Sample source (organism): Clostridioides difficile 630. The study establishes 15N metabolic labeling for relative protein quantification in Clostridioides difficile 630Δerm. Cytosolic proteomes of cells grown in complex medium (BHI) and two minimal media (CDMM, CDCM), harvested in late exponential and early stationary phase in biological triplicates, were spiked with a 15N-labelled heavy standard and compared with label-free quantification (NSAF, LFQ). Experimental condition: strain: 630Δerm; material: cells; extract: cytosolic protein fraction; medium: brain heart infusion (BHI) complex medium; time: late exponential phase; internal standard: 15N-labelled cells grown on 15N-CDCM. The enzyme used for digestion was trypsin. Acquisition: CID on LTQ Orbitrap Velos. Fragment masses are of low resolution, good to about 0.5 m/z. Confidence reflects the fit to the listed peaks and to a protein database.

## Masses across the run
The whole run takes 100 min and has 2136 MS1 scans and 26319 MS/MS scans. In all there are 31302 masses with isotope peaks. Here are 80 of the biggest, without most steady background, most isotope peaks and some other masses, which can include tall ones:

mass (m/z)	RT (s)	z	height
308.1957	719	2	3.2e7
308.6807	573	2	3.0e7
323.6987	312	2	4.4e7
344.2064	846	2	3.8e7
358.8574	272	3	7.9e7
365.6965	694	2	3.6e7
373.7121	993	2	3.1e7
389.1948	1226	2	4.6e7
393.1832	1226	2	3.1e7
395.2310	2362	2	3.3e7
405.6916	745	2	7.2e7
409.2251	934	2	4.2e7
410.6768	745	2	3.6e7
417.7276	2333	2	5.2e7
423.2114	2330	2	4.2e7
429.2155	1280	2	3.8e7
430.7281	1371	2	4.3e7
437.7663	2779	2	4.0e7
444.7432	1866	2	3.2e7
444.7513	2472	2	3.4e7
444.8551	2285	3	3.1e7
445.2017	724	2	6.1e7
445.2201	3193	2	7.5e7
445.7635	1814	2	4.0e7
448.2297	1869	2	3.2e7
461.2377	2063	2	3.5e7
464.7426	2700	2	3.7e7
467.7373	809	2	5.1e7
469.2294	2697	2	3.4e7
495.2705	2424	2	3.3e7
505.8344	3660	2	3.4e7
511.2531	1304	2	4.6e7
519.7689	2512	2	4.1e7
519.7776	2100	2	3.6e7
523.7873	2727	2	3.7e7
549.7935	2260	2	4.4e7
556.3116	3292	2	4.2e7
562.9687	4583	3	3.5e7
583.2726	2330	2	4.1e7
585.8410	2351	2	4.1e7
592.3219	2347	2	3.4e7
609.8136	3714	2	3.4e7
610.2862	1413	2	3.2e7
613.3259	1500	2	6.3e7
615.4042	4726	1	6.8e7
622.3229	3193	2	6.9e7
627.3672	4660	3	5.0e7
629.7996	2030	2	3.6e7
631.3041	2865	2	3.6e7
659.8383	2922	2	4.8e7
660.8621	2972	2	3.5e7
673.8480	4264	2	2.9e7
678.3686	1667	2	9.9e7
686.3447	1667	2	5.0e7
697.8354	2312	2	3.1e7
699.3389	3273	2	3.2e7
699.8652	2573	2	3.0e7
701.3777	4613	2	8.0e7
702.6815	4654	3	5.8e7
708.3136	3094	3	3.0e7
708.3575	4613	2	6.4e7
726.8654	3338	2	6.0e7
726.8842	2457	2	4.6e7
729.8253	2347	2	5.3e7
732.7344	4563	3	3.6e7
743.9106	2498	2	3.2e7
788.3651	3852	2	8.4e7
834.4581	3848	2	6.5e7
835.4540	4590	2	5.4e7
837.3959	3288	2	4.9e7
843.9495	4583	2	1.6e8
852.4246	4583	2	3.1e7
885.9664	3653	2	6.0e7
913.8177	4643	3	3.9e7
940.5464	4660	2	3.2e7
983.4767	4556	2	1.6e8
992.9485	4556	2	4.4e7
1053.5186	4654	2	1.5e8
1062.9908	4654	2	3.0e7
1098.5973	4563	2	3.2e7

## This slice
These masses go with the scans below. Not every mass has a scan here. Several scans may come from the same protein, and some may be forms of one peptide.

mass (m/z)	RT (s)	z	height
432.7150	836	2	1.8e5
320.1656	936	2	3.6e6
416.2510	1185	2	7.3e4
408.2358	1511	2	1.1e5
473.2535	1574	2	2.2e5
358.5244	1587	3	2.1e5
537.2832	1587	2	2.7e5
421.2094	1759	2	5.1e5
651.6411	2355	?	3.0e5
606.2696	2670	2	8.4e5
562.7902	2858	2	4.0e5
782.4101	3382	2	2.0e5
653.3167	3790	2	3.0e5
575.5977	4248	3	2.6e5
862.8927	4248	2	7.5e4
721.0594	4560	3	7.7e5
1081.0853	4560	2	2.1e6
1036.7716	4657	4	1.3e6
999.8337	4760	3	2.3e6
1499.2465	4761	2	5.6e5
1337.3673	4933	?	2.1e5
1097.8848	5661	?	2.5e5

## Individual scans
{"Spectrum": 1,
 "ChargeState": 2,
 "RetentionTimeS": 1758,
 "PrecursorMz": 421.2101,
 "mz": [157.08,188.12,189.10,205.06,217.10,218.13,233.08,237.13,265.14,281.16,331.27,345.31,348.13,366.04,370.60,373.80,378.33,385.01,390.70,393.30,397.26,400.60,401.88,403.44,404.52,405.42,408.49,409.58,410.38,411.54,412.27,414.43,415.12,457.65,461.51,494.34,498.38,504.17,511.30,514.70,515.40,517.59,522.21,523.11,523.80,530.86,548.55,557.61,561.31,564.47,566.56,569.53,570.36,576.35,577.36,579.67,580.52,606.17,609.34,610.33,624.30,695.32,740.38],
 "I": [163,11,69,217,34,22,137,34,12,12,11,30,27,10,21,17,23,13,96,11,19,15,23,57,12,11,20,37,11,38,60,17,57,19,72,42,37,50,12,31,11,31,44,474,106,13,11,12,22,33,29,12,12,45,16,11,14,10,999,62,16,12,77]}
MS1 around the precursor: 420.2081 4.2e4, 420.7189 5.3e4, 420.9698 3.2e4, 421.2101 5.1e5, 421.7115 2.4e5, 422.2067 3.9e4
Candidate: TMDYIAK, probability 99%
Assignments: 609.34 (y5) | 205.06 (a2) | 233.08 (b2) | 740.38 (y6) | 610.33 (y5 isotope) | 494.34 (y4) | 348.13 (b3)

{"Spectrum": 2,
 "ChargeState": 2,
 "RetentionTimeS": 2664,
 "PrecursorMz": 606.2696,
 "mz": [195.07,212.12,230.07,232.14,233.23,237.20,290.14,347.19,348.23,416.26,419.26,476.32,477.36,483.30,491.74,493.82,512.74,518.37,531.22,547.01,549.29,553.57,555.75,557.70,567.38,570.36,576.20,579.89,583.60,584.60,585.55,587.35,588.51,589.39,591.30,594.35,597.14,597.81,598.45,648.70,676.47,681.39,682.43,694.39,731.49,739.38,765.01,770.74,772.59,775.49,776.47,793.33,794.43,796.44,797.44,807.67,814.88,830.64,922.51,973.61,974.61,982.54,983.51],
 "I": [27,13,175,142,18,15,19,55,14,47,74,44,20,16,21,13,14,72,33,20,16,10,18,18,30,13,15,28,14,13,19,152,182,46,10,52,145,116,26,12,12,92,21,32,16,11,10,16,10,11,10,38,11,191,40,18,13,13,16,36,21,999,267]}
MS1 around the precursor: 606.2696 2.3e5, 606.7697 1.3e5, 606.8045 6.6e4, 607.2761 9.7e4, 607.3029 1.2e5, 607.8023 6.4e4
Candidate: TQWDYVEDR, probability 99%
Assignments: 982.54 (y7) | 983.51 (y7 isotope) | 796.44 (y6) | 230.07 (b2) | 597.14 (p-H2O 2+) | 681.39 (y5) | 419.26 (y3) | 518.37 (y4) | 416.26 (b3) | 797.44 (y6 isotope) | 793.33 (b6) | 531.22 (b4) | 694.39 (b5) | 682.43 (y5 isotope) | 491.74 (y7 2+) | 794.43 (b6 isotope)

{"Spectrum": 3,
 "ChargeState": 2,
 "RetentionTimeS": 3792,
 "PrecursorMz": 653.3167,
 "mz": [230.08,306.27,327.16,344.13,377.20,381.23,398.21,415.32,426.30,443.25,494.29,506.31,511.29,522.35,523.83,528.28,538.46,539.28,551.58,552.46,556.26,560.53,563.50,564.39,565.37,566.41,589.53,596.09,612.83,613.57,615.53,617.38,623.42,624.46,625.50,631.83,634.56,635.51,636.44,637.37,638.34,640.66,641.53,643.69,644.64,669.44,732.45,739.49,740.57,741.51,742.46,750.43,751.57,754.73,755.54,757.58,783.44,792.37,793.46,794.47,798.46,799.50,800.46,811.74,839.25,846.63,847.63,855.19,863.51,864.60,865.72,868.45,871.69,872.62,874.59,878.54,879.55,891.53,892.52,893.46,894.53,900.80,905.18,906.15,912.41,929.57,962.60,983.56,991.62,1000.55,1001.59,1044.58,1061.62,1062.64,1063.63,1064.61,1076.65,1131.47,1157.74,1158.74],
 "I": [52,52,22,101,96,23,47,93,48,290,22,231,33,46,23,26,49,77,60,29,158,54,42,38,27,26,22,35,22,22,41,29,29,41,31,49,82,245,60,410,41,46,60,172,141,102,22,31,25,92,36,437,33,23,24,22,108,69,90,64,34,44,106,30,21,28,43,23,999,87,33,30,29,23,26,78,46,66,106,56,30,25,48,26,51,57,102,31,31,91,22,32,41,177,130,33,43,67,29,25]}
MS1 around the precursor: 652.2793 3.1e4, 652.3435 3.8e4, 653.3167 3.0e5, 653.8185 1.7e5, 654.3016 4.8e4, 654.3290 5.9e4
Candidate: DNNVLLMEAMR, probability 99%
Assignments: 863.51 (y7) | 750.43 (y6) | 637.37 (y5) | 443.25 (b4) | 506.31 (y4) | 556.26 (b5) | 783.44 (b7-NH3) | 800.46 (b7) | 669.44 (b6) | 962.60 (y8) | 344.13 (b3) | 377.20 (y3) | 415.32 (a4) | 1000.55 (b9) | 864.60 (y7 isotope) | 539.28 (b5-NH3) | 929.57 (b8) | 306.27 (y2) | 230.08 (b2) | 426.30 (b4-NH3) | 1076.65 (y9) | 638.34 (y5 isotope) | 751.57 (y6 isotope) | 983.56 (b9-NH3) | 732.45 (y6-H2O) | 327.16 (b3-NH3) | 1001.59 (b9 isotope)

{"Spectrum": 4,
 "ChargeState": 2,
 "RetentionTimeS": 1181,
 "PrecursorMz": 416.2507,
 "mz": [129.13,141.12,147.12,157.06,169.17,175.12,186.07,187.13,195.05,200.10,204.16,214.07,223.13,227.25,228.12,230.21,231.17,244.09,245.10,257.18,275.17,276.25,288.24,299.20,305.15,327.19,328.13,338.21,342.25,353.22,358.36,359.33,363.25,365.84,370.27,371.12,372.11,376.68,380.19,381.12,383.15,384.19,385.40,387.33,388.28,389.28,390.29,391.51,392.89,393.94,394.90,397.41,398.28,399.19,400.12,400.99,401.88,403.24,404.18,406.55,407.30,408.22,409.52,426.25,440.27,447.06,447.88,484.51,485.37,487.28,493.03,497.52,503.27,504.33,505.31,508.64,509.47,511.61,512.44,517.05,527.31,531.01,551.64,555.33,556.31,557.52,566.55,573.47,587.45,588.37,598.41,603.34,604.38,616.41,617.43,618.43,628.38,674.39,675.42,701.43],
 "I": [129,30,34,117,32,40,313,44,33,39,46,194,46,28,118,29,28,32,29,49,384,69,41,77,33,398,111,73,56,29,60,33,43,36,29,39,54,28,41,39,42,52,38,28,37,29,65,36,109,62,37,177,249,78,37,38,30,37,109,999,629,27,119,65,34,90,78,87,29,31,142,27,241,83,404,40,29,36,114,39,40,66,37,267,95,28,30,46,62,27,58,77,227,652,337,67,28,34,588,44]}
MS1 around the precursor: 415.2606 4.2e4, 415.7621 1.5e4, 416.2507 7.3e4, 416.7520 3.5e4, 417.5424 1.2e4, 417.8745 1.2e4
Candidate: GVAVVTTGK, probability 99%
Assignments: 675.42 (y7) | 505.31 (y5) | 327.19 (b4) | 186.07 (y2-H2O) | 398.28 (a5) | 604.38 (y6) | 129.13 (a2 or y1-H2O) | 228.12 (b3) | 157.06 (b2) | 426.25 (b5) | 204.16 (y2) | 527.31 (b6) | 200.10 (a3) | 147.12 (y1) | 305.15 (y3) | 487.28 (y5-H2O) | 628.38 (b7)

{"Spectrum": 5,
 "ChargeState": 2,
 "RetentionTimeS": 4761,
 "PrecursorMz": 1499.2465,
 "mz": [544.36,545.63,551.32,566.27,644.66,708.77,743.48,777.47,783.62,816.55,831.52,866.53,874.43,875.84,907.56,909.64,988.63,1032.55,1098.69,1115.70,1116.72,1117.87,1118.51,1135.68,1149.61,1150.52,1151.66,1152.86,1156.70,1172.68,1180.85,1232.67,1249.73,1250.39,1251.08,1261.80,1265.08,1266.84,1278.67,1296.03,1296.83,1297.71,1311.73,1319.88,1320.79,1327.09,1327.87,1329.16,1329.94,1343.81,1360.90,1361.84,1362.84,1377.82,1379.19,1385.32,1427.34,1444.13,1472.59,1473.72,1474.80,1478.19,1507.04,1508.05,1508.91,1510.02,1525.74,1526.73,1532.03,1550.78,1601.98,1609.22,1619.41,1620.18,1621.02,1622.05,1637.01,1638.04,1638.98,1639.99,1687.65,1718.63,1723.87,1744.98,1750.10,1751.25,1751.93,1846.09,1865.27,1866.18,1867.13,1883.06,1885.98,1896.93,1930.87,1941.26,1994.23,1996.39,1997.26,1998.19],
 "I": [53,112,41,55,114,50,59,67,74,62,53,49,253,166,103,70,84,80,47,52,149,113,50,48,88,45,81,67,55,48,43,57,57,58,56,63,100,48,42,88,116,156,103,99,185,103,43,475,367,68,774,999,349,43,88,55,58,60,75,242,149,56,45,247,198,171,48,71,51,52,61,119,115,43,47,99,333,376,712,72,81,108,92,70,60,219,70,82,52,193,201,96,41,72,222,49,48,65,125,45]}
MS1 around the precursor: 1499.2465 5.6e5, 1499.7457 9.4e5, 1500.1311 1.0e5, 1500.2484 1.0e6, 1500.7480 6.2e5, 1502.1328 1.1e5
Candidate: DLLPFTISDMDLEFPFEITEVLQER, probability 90%
Assignments: 1361.84 (b12) | 1360.90 (y11) | 1638.04 (b14) | 1362.84 (b12 isotope) | 1637.01 (y13) | 1508.05 (y12) | 1508.91 (y12 isotope) | 875.84 (y14 2+) | 1116.72 (y9) | 644.66 (y5) | 1117.87 (y9 isotope) | 545.63 (y4) | 1319.88 (y22-H2O 2+) | 783.62 (b7-NH3) | 1750.10 (y14) | 1385.32 (y23 2+) | 1115.70 (b10-H2O) | 1098.69 (y9-H2O)

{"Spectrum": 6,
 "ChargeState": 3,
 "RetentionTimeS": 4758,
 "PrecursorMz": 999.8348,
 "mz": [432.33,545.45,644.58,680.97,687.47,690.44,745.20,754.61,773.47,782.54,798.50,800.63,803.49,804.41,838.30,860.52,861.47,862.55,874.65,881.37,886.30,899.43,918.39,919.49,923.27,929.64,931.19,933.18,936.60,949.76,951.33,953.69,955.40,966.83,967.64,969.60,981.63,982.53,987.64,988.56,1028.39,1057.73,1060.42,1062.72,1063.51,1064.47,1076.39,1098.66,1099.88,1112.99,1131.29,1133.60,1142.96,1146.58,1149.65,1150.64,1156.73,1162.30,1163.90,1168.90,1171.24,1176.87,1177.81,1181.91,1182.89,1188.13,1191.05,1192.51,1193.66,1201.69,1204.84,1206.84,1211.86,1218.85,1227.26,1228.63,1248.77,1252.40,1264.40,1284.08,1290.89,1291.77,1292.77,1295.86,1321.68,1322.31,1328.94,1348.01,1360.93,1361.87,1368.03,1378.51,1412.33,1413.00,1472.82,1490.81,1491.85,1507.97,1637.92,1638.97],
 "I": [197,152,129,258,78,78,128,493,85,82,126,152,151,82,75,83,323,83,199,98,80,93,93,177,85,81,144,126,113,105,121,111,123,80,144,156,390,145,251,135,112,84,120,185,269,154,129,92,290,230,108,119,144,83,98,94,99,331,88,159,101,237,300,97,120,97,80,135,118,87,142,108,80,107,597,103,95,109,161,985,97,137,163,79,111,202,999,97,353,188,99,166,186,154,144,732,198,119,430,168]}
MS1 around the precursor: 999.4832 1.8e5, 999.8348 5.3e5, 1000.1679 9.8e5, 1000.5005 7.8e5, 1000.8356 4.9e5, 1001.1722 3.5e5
The same neutral mass as scan 5, in a different charge state and at about the same time. The peaks in common include scan 5's b14, y4, y5, y11 and y12.
Candidate: DLLPFTISDMDLEFPFEITEVLQER, probability 99%
Assignments: 1328.94 (y22 2+) | 1284.08 (b22 2+) | 1490.81 (b13) | 1227.26 (b21 2+) | 754.61 (y12 2+) | 1637.92 (b14) | 1360.93 (y11) | 1177.81 (b20 2+) | 1099.88 (y18 2+) | 987.64 (y8) | 874.65 (y7) | 1491.85 (b13 isotope) | 432.33 (y3) | 1412.33 (b24 2+) | 1062.72 (b18 2+) | 1638.97 (b14 isotope) | 545.45 (y4) | 800.63 (b7) | 1472.82 (b13-H2O) | 988.56 (y8 isotope) | 644.58 (y5) | 933.18 (y15 2+) | 1507.97 (y12) | 1133.60 (b10) | 1206.84 (y20 2+) | 1348.01 (b23 2+) | 1248.77 (b11) | 1098.66 (y9-H2O) | 773.47 (y6) | 782.54 (b7-H2O) | 687.47 (b6)

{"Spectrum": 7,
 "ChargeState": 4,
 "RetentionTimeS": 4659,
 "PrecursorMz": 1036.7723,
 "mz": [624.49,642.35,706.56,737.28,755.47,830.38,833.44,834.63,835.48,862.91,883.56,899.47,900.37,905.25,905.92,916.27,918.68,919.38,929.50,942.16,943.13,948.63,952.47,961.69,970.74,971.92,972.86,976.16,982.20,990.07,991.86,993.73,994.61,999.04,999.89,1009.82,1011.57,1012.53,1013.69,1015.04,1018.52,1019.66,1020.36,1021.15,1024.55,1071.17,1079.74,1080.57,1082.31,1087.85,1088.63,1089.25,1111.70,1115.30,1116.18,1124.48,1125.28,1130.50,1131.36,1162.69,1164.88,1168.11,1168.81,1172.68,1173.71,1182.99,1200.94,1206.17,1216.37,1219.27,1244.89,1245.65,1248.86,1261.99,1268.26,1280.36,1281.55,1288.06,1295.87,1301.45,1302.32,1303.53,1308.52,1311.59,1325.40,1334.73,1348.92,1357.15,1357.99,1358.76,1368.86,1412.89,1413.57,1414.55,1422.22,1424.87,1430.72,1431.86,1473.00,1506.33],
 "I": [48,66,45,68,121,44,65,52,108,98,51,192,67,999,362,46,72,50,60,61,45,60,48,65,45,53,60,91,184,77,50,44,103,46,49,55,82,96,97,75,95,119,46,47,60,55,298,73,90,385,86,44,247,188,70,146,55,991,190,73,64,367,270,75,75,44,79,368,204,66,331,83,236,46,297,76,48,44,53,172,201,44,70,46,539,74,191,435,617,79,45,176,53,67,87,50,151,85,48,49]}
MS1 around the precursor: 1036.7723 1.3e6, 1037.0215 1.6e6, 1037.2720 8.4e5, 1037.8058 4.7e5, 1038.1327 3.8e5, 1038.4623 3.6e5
Candidate: no reliable match

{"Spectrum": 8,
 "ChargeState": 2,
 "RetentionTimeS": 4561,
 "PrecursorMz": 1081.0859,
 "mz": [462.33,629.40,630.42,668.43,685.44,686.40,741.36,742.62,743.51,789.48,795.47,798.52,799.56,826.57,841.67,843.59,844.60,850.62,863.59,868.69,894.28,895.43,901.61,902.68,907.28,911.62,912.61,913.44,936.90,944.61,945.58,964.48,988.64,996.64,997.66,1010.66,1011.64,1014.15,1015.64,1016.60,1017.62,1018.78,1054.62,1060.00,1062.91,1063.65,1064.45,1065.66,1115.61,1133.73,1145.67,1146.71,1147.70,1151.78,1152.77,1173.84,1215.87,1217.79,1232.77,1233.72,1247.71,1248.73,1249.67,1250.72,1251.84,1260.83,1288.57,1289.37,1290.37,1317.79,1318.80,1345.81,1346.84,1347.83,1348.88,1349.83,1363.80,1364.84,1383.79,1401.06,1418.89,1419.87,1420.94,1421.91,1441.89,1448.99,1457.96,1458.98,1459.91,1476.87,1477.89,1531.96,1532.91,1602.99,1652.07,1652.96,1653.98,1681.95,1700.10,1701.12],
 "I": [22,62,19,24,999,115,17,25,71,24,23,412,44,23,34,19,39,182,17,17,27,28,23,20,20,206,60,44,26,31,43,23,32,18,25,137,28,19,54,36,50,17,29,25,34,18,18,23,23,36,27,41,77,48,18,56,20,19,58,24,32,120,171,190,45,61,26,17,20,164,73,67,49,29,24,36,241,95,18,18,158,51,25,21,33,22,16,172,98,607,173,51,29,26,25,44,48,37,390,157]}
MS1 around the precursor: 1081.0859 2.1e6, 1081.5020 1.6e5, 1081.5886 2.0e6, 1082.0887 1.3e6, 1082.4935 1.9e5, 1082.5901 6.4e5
Candidate: SFNIPALTGSYVIIPNEGIR, probability 99%
Assignments: 685.44 (y6) | 1476.87 (b14) | 798.52 (y7) | 1700.10 (y16) | 1363.80 (b13) | 911.62 (y8) | 1250.72 (b12) | 850.62 (y16 2+) | 1477.89 (b14 isotope) | 1458.98 (b14-H2O) | 1317.79 (y12) | 1418.89 (y13) | 1701.12 (y16 isotope) | 1010.66 (y9) | 686.40 (y6 isotope) | 1459.91 (b14-H2O isotope) | 1364.84 (b13 isotope) | 1318.80 (y12 isotope) | 743.51 (b7) | 1345.81 (b13-H2O) | 1260.83 (y11) | 912.61 (y8 isotope) | 1232.77 (b12-H2O) | 1173.84 (y10) | 1419.87 (y13 isotope) | 1531.96 (y14) | 1151.78 (b11) | 1251.84 (b12 isotope) | 799.56 (y7 isotope) | 844.60 (b8) | 1681.95 (y16-H2O) | 1133.73 (b11-H2O) | 988.64 (b10) | 1532.91 (y14 isotope) | 1011.64 (y9 isotope) | 1602.99 (y15) | 668.43 (y6-NH3) | 826.57 (b8-H2O) | 901.61 (b9) | 462.33 (b4) | 1152.77 (b11 isotope)

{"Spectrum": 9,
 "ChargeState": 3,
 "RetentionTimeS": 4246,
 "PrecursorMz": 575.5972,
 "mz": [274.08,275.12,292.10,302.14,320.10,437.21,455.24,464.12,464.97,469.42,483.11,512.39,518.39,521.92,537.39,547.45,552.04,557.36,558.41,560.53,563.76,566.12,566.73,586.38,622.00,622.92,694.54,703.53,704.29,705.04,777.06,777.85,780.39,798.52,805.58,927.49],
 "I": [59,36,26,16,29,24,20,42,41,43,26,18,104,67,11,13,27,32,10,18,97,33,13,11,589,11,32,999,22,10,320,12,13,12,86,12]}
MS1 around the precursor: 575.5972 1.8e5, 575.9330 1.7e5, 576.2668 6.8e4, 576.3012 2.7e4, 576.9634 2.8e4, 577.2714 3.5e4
Candidate: DGFYSIDFNDFEKK, probability 99%
Assignments: 703.53 (y11 2+) | 622.00 (y10 2+) | 777.06 (y12 2+) | 518.39 (y12 3+) | 805.58 (y13 2+) | 469.42 (y11 3+) | 320.10 (b3) | 552.04 (b5-H2O) | 292.10 (a3) | 483.11 (b4)

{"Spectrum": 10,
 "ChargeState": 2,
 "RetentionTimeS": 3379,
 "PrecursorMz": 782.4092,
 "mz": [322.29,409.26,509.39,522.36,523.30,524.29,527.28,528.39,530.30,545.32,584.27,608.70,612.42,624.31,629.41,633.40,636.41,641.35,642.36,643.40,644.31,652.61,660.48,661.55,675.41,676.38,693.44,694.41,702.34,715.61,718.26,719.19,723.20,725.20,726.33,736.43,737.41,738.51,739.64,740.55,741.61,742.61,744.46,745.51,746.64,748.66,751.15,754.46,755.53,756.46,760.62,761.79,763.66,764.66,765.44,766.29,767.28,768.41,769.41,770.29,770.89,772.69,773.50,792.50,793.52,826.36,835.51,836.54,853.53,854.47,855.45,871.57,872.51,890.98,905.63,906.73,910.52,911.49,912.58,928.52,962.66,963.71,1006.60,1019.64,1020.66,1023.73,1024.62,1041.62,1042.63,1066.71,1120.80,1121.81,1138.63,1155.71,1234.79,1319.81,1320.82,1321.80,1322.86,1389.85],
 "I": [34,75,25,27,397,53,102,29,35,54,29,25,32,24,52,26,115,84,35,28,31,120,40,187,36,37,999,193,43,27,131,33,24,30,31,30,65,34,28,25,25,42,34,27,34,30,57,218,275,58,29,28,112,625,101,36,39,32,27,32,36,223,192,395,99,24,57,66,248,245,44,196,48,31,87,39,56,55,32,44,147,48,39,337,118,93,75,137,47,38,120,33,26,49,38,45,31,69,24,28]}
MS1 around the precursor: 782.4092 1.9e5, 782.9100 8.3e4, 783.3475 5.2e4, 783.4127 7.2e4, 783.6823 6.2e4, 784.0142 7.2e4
Candidate: EISNTGGLVGINSFR, probability 99%
Assignments: 693.44 (y6) | 523.30 (y4) | 792.50 (y7) | 1019.64 (y10) | 755.53 (b8-NH3) | 853.53 (b9-H2O) | 754.46 (b8-H2O) | 871.57 (b9) | 694.41 (y6 isotope) | 661.55 (y13 2+) | 962.66 (y9) | 1041.62 (b11) | 718.26 (y14 2+) | 1120.80 (y11) | 652.61 (y13-H2O 2+) | 1020.66 (y10 isotope) | 636.41 (y5) | 527.28 (b5-H2O) | 793.52 (y7 isotope) | 1023.73 (b11-H2O) | 905.63 (y8) | 641.35 (b7-H2O) | 409.26 (y3) | 1321.80 (y13) | 756.46 (b8-NH3 isotope) | 910.52 (b10-H2O) | 545.32 (b5) | 524.29 (y4 isotope) | 1155.71 (b12) | 872.51 (b9 isotope) | 963.71 (y9 isotope) | 1042.63 (b11 isotope) | 928.52 (b10) | 906.73 (y8 isotope) | 1234.79 (y12) | 676.38 (y6-NH3) | 675.41 (y6-H2O) | 744.46 (a8) | 322.29 (y2) | 1121.81 (y11 isotope) | 584.27 (b6-H2O) | 1389.85 (b14) | 1138.63 (b12-NH3) | 1322.86 (y13 isotope)

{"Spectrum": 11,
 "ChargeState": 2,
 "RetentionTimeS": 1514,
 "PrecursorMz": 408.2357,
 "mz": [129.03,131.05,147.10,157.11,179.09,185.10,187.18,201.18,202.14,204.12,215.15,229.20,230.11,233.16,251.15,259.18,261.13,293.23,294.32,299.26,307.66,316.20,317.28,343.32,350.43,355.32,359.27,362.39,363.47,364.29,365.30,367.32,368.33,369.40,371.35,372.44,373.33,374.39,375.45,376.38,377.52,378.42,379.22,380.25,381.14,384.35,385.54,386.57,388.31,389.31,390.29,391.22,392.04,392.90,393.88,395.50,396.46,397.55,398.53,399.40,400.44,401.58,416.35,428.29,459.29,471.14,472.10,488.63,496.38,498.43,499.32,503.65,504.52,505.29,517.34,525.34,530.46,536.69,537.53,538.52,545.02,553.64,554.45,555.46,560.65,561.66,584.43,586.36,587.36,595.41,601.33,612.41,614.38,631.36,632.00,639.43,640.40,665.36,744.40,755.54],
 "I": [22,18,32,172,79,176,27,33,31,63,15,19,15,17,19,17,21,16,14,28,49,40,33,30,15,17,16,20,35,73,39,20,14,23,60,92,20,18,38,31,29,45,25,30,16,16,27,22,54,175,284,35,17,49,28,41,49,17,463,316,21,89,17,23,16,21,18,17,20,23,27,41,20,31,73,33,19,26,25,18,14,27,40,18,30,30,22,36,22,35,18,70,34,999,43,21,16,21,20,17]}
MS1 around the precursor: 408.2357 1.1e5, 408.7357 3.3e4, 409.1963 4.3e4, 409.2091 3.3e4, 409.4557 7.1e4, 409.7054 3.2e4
Candidate: ALNEALGK, probability 99%
Assignments: 631.36 (y6) | 185.10 (b2) | 157.11 (a2) | 517.34 (y5) | 612.41 (b6) | 204.12 (y2) | 388.31 (y4) | 595.41 (b6-NH3) | 614.38 (y6-NH3) | 317.28 (y3) | 147.10 (y1) | 428.29 (b4)

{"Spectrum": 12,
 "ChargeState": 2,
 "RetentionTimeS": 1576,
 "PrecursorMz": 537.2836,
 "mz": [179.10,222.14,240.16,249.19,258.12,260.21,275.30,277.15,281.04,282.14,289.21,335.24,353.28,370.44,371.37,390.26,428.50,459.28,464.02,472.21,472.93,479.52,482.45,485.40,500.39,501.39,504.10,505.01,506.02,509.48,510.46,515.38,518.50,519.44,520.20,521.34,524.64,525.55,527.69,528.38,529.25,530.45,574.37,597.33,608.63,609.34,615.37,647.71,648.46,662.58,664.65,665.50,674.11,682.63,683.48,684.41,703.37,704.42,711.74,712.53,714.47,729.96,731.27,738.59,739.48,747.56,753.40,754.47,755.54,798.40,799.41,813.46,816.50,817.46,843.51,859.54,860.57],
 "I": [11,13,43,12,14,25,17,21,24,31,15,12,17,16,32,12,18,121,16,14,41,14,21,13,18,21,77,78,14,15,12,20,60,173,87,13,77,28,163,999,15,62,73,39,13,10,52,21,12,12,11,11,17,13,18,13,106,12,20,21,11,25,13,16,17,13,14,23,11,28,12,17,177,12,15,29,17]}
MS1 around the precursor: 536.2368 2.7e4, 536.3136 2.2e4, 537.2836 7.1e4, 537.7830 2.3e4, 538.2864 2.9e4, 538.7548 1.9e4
Candidate: EKLEDGLNR, probability 95%
Assignments: 528.38 (p-H2O 2+) | 816.50 (y7) | 459.28 (y4) | 703.37 (y6) | 574.37 (y5) | 615.37 (b5) | 240.16 (b2-H2O) | 472.93 (y8 2+) | 597.33 (b5-H2O) | 371.37 (b3) | 798.40 (y7-H2O) | 482.45 (b4-H2O) | 817.46 (y7 isotope) | 704.42 (y6 isotope)

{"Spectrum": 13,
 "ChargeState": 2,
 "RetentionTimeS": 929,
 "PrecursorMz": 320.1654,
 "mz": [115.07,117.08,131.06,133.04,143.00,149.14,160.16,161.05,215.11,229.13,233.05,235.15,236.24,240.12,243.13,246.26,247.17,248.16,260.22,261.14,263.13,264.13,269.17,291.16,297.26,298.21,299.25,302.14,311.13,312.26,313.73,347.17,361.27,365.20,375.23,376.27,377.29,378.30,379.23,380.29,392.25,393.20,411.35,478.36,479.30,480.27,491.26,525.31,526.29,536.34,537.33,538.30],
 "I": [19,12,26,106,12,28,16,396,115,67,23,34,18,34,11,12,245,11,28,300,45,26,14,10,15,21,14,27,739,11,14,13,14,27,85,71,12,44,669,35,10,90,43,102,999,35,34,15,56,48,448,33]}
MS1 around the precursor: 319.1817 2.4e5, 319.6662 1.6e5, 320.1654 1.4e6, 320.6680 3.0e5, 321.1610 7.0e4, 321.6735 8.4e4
Candidate: unassigned

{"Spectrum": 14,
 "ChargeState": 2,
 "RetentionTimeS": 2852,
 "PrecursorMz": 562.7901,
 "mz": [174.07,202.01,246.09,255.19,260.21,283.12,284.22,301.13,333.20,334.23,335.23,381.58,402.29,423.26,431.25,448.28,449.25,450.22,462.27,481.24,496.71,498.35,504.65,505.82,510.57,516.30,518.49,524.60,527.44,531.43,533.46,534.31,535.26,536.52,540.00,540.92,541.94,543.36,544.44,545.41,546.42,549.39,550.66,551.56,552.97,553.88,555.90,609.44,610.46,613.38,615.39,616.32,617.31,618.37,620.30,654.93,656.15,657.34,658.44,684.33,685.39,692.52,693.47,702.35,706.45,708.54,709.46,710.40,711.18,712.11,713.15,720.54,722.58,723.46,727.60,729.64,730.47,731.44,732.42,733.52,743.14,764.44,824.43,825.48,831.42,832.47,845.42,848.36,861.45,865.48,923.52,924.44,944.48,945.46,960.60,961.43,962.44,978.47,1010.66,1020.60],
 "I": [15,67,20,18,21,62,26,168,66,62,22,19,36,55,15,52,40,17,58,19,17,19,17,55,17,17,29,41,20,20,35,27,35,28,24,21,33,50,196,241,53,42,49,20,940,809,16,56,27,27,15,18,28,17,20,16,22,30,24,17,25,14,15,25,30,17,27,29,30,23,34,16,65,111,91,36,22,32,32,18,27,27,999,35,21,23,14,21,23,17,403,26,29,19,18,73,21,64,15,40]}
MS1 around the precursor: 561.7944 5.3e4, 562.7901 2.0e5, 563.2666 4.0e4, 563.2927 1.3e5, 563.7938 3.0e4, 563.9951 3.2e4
Candidate: NSVTNWYIK, probability 99%
Assignments: 824.43 (y6) | 923.52 (y7) | 301.13 (b3) | 723.46 (y5) | 961.43 (b8-NH3) | 202.01 (b2) | 978.47 (b8) | 283.12 (b3-H2O) | 609.44 (y4) | 423.26 (y3) | 402.29 (b4) | 825.48 (y6 isotope) | 610.46 (y4 isotope) | 924.44 (y7 isotope) | 702.35 (b6) | 685.39 (b6-NH3) | 260.21 (y2) | 848.36 (b7-NH3) | 962.44 (b8-NH3 isotope)

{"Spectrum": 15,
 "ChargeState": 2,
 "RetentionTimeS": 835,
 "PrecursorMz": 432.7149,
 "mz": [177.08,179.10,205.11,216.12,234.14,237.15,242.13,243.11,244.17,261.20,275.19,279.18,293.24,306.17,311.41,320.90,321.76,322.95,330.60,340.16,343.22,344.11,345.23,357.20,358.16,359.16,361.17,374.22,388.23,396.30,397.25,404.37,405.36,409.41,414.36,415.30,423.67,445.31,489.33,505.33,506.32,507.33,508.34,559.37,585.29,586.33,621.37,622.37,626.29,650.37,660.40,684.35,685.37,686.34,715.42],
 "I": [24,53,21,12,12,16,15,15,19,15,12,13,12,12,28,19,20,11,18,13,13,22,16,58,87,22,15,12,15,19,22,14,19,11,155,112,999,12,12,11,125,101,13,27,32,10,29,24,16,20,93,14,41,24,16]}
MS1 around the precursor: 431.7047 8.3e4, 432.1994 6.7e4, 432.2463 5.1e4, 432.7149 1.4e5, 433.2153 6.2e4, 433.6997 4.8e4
Candidate: GFTNSNPK, probability 99%
Assignments: 423.67 (p-H2O 2+) | 507.33 (b5) | 660.40 (y6) | 358.16 (y3) | 621.37 (b6) | 559.37 (y5) | 177.08 (a2) | 359.16 (y3 isotope) | 205.11 (b2) | 508.34 (b5 isotope)

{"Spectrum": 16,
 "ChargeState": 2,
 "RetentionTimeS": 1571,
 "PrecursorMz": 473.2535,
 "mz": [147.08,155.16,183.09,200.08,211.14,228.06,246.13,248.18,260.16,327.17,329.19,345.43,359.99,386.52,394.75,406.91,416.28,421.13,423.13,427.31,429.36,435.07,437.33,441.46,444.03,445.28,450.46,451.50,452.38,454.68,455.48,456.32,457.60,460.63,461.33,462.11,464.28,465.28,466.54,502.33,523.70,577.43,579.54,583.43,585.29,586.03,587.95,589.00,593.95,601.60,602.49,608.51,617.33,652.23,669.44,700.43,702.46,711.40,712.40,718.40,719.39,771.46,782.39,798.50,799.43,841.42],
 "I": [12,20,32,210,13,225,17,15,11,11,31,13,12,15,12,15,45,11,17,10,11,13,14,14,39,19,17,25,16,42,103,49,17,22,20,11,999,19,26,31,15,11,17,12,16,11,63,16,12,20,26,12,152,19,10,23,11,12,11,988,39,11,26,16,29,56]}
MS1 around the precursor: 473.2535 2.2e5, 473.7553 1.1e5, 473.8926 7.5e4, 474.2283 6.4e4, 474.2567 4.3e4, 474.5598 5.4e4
Candidate: NLTDNQLK, probability 99%
Assignments: 464.28 (p-H2O 2+) | 718.40 (y6) | 228.06 (b2) | 200.08 (a2) | 617.33 (y5) | 719.39 (y6 isotope) | 329.19 (b3) | 502.33 (y4) | 799.43 (b7) | 782.39 (b7-NH3) | 700.43 (y6-H2O)

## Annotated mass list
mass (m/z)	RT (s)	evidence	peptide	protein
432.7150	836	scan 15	GFTNSNPK	Peptidase, M19 family (Q186K2)
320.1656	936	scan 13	unknown	-
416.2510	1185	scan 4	GVAVVTTGK	grdE
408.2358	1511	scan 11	ALNEALGK	recA
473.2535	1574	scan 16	NLTDNQLK	Peptidase, M19 family (Q186K2)
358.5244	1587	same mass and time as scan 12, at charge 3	EKLEDGLNR	malY
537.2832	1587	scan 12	EKLEDGLNR	malY
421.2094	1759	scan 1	TMDYIAK	malY
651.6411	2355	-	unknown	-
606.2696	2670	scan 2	TQWDYVEDR	malY
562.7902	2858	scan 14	NSVTNWYIK	malY
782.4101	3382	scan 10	EISNTGGLVGINSFR	Peptidase, M19 family (Q186K2)
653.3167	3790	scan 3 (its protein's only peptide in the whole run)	DNNVLLMEAMR	NAD(P)-binding oxidoreductase (Q183U0) (rests on one peptide)
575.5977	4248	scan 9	DGFYSIDFNDFEKK	malY (or a close relative)
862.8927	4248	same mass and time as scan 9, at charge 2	DGFYSIDFNDFEKK	malY (or a close relative)
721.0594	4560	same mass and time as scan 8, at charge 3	SFNIPALTGSYVIIPNEGIR	malY
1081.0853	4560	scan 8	SFNIPALTGSYVIIPNEGIR	malY
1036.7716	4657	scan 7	unknown	-
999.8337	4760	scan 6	DLLPFTISDMDLEFPFEITEVLQER	malY
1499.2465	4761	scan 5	DLLPFTISDMDLEFPFEITEVLQER	malY
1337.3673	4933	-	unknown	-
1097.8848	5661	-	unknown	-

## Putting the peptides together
- Scans 1, 2, 5, 6, 8, 9, 12 and 14: 7 peptides of cysteine-S-conjugate beta-lyase (malY, Q184L6). These scans cover residues 16-24, 29-53, 71-79, 144-157, 234-253, 373-381 and 385-391 of its 394 residues. 1 of the peptides could also come from a close relative.
- Scans 10, 15 and 16: 3 peptides of Peptidase, M19 family (CD630_16460, Q186K2). These scans cover residues 203-233 of its 326 residues.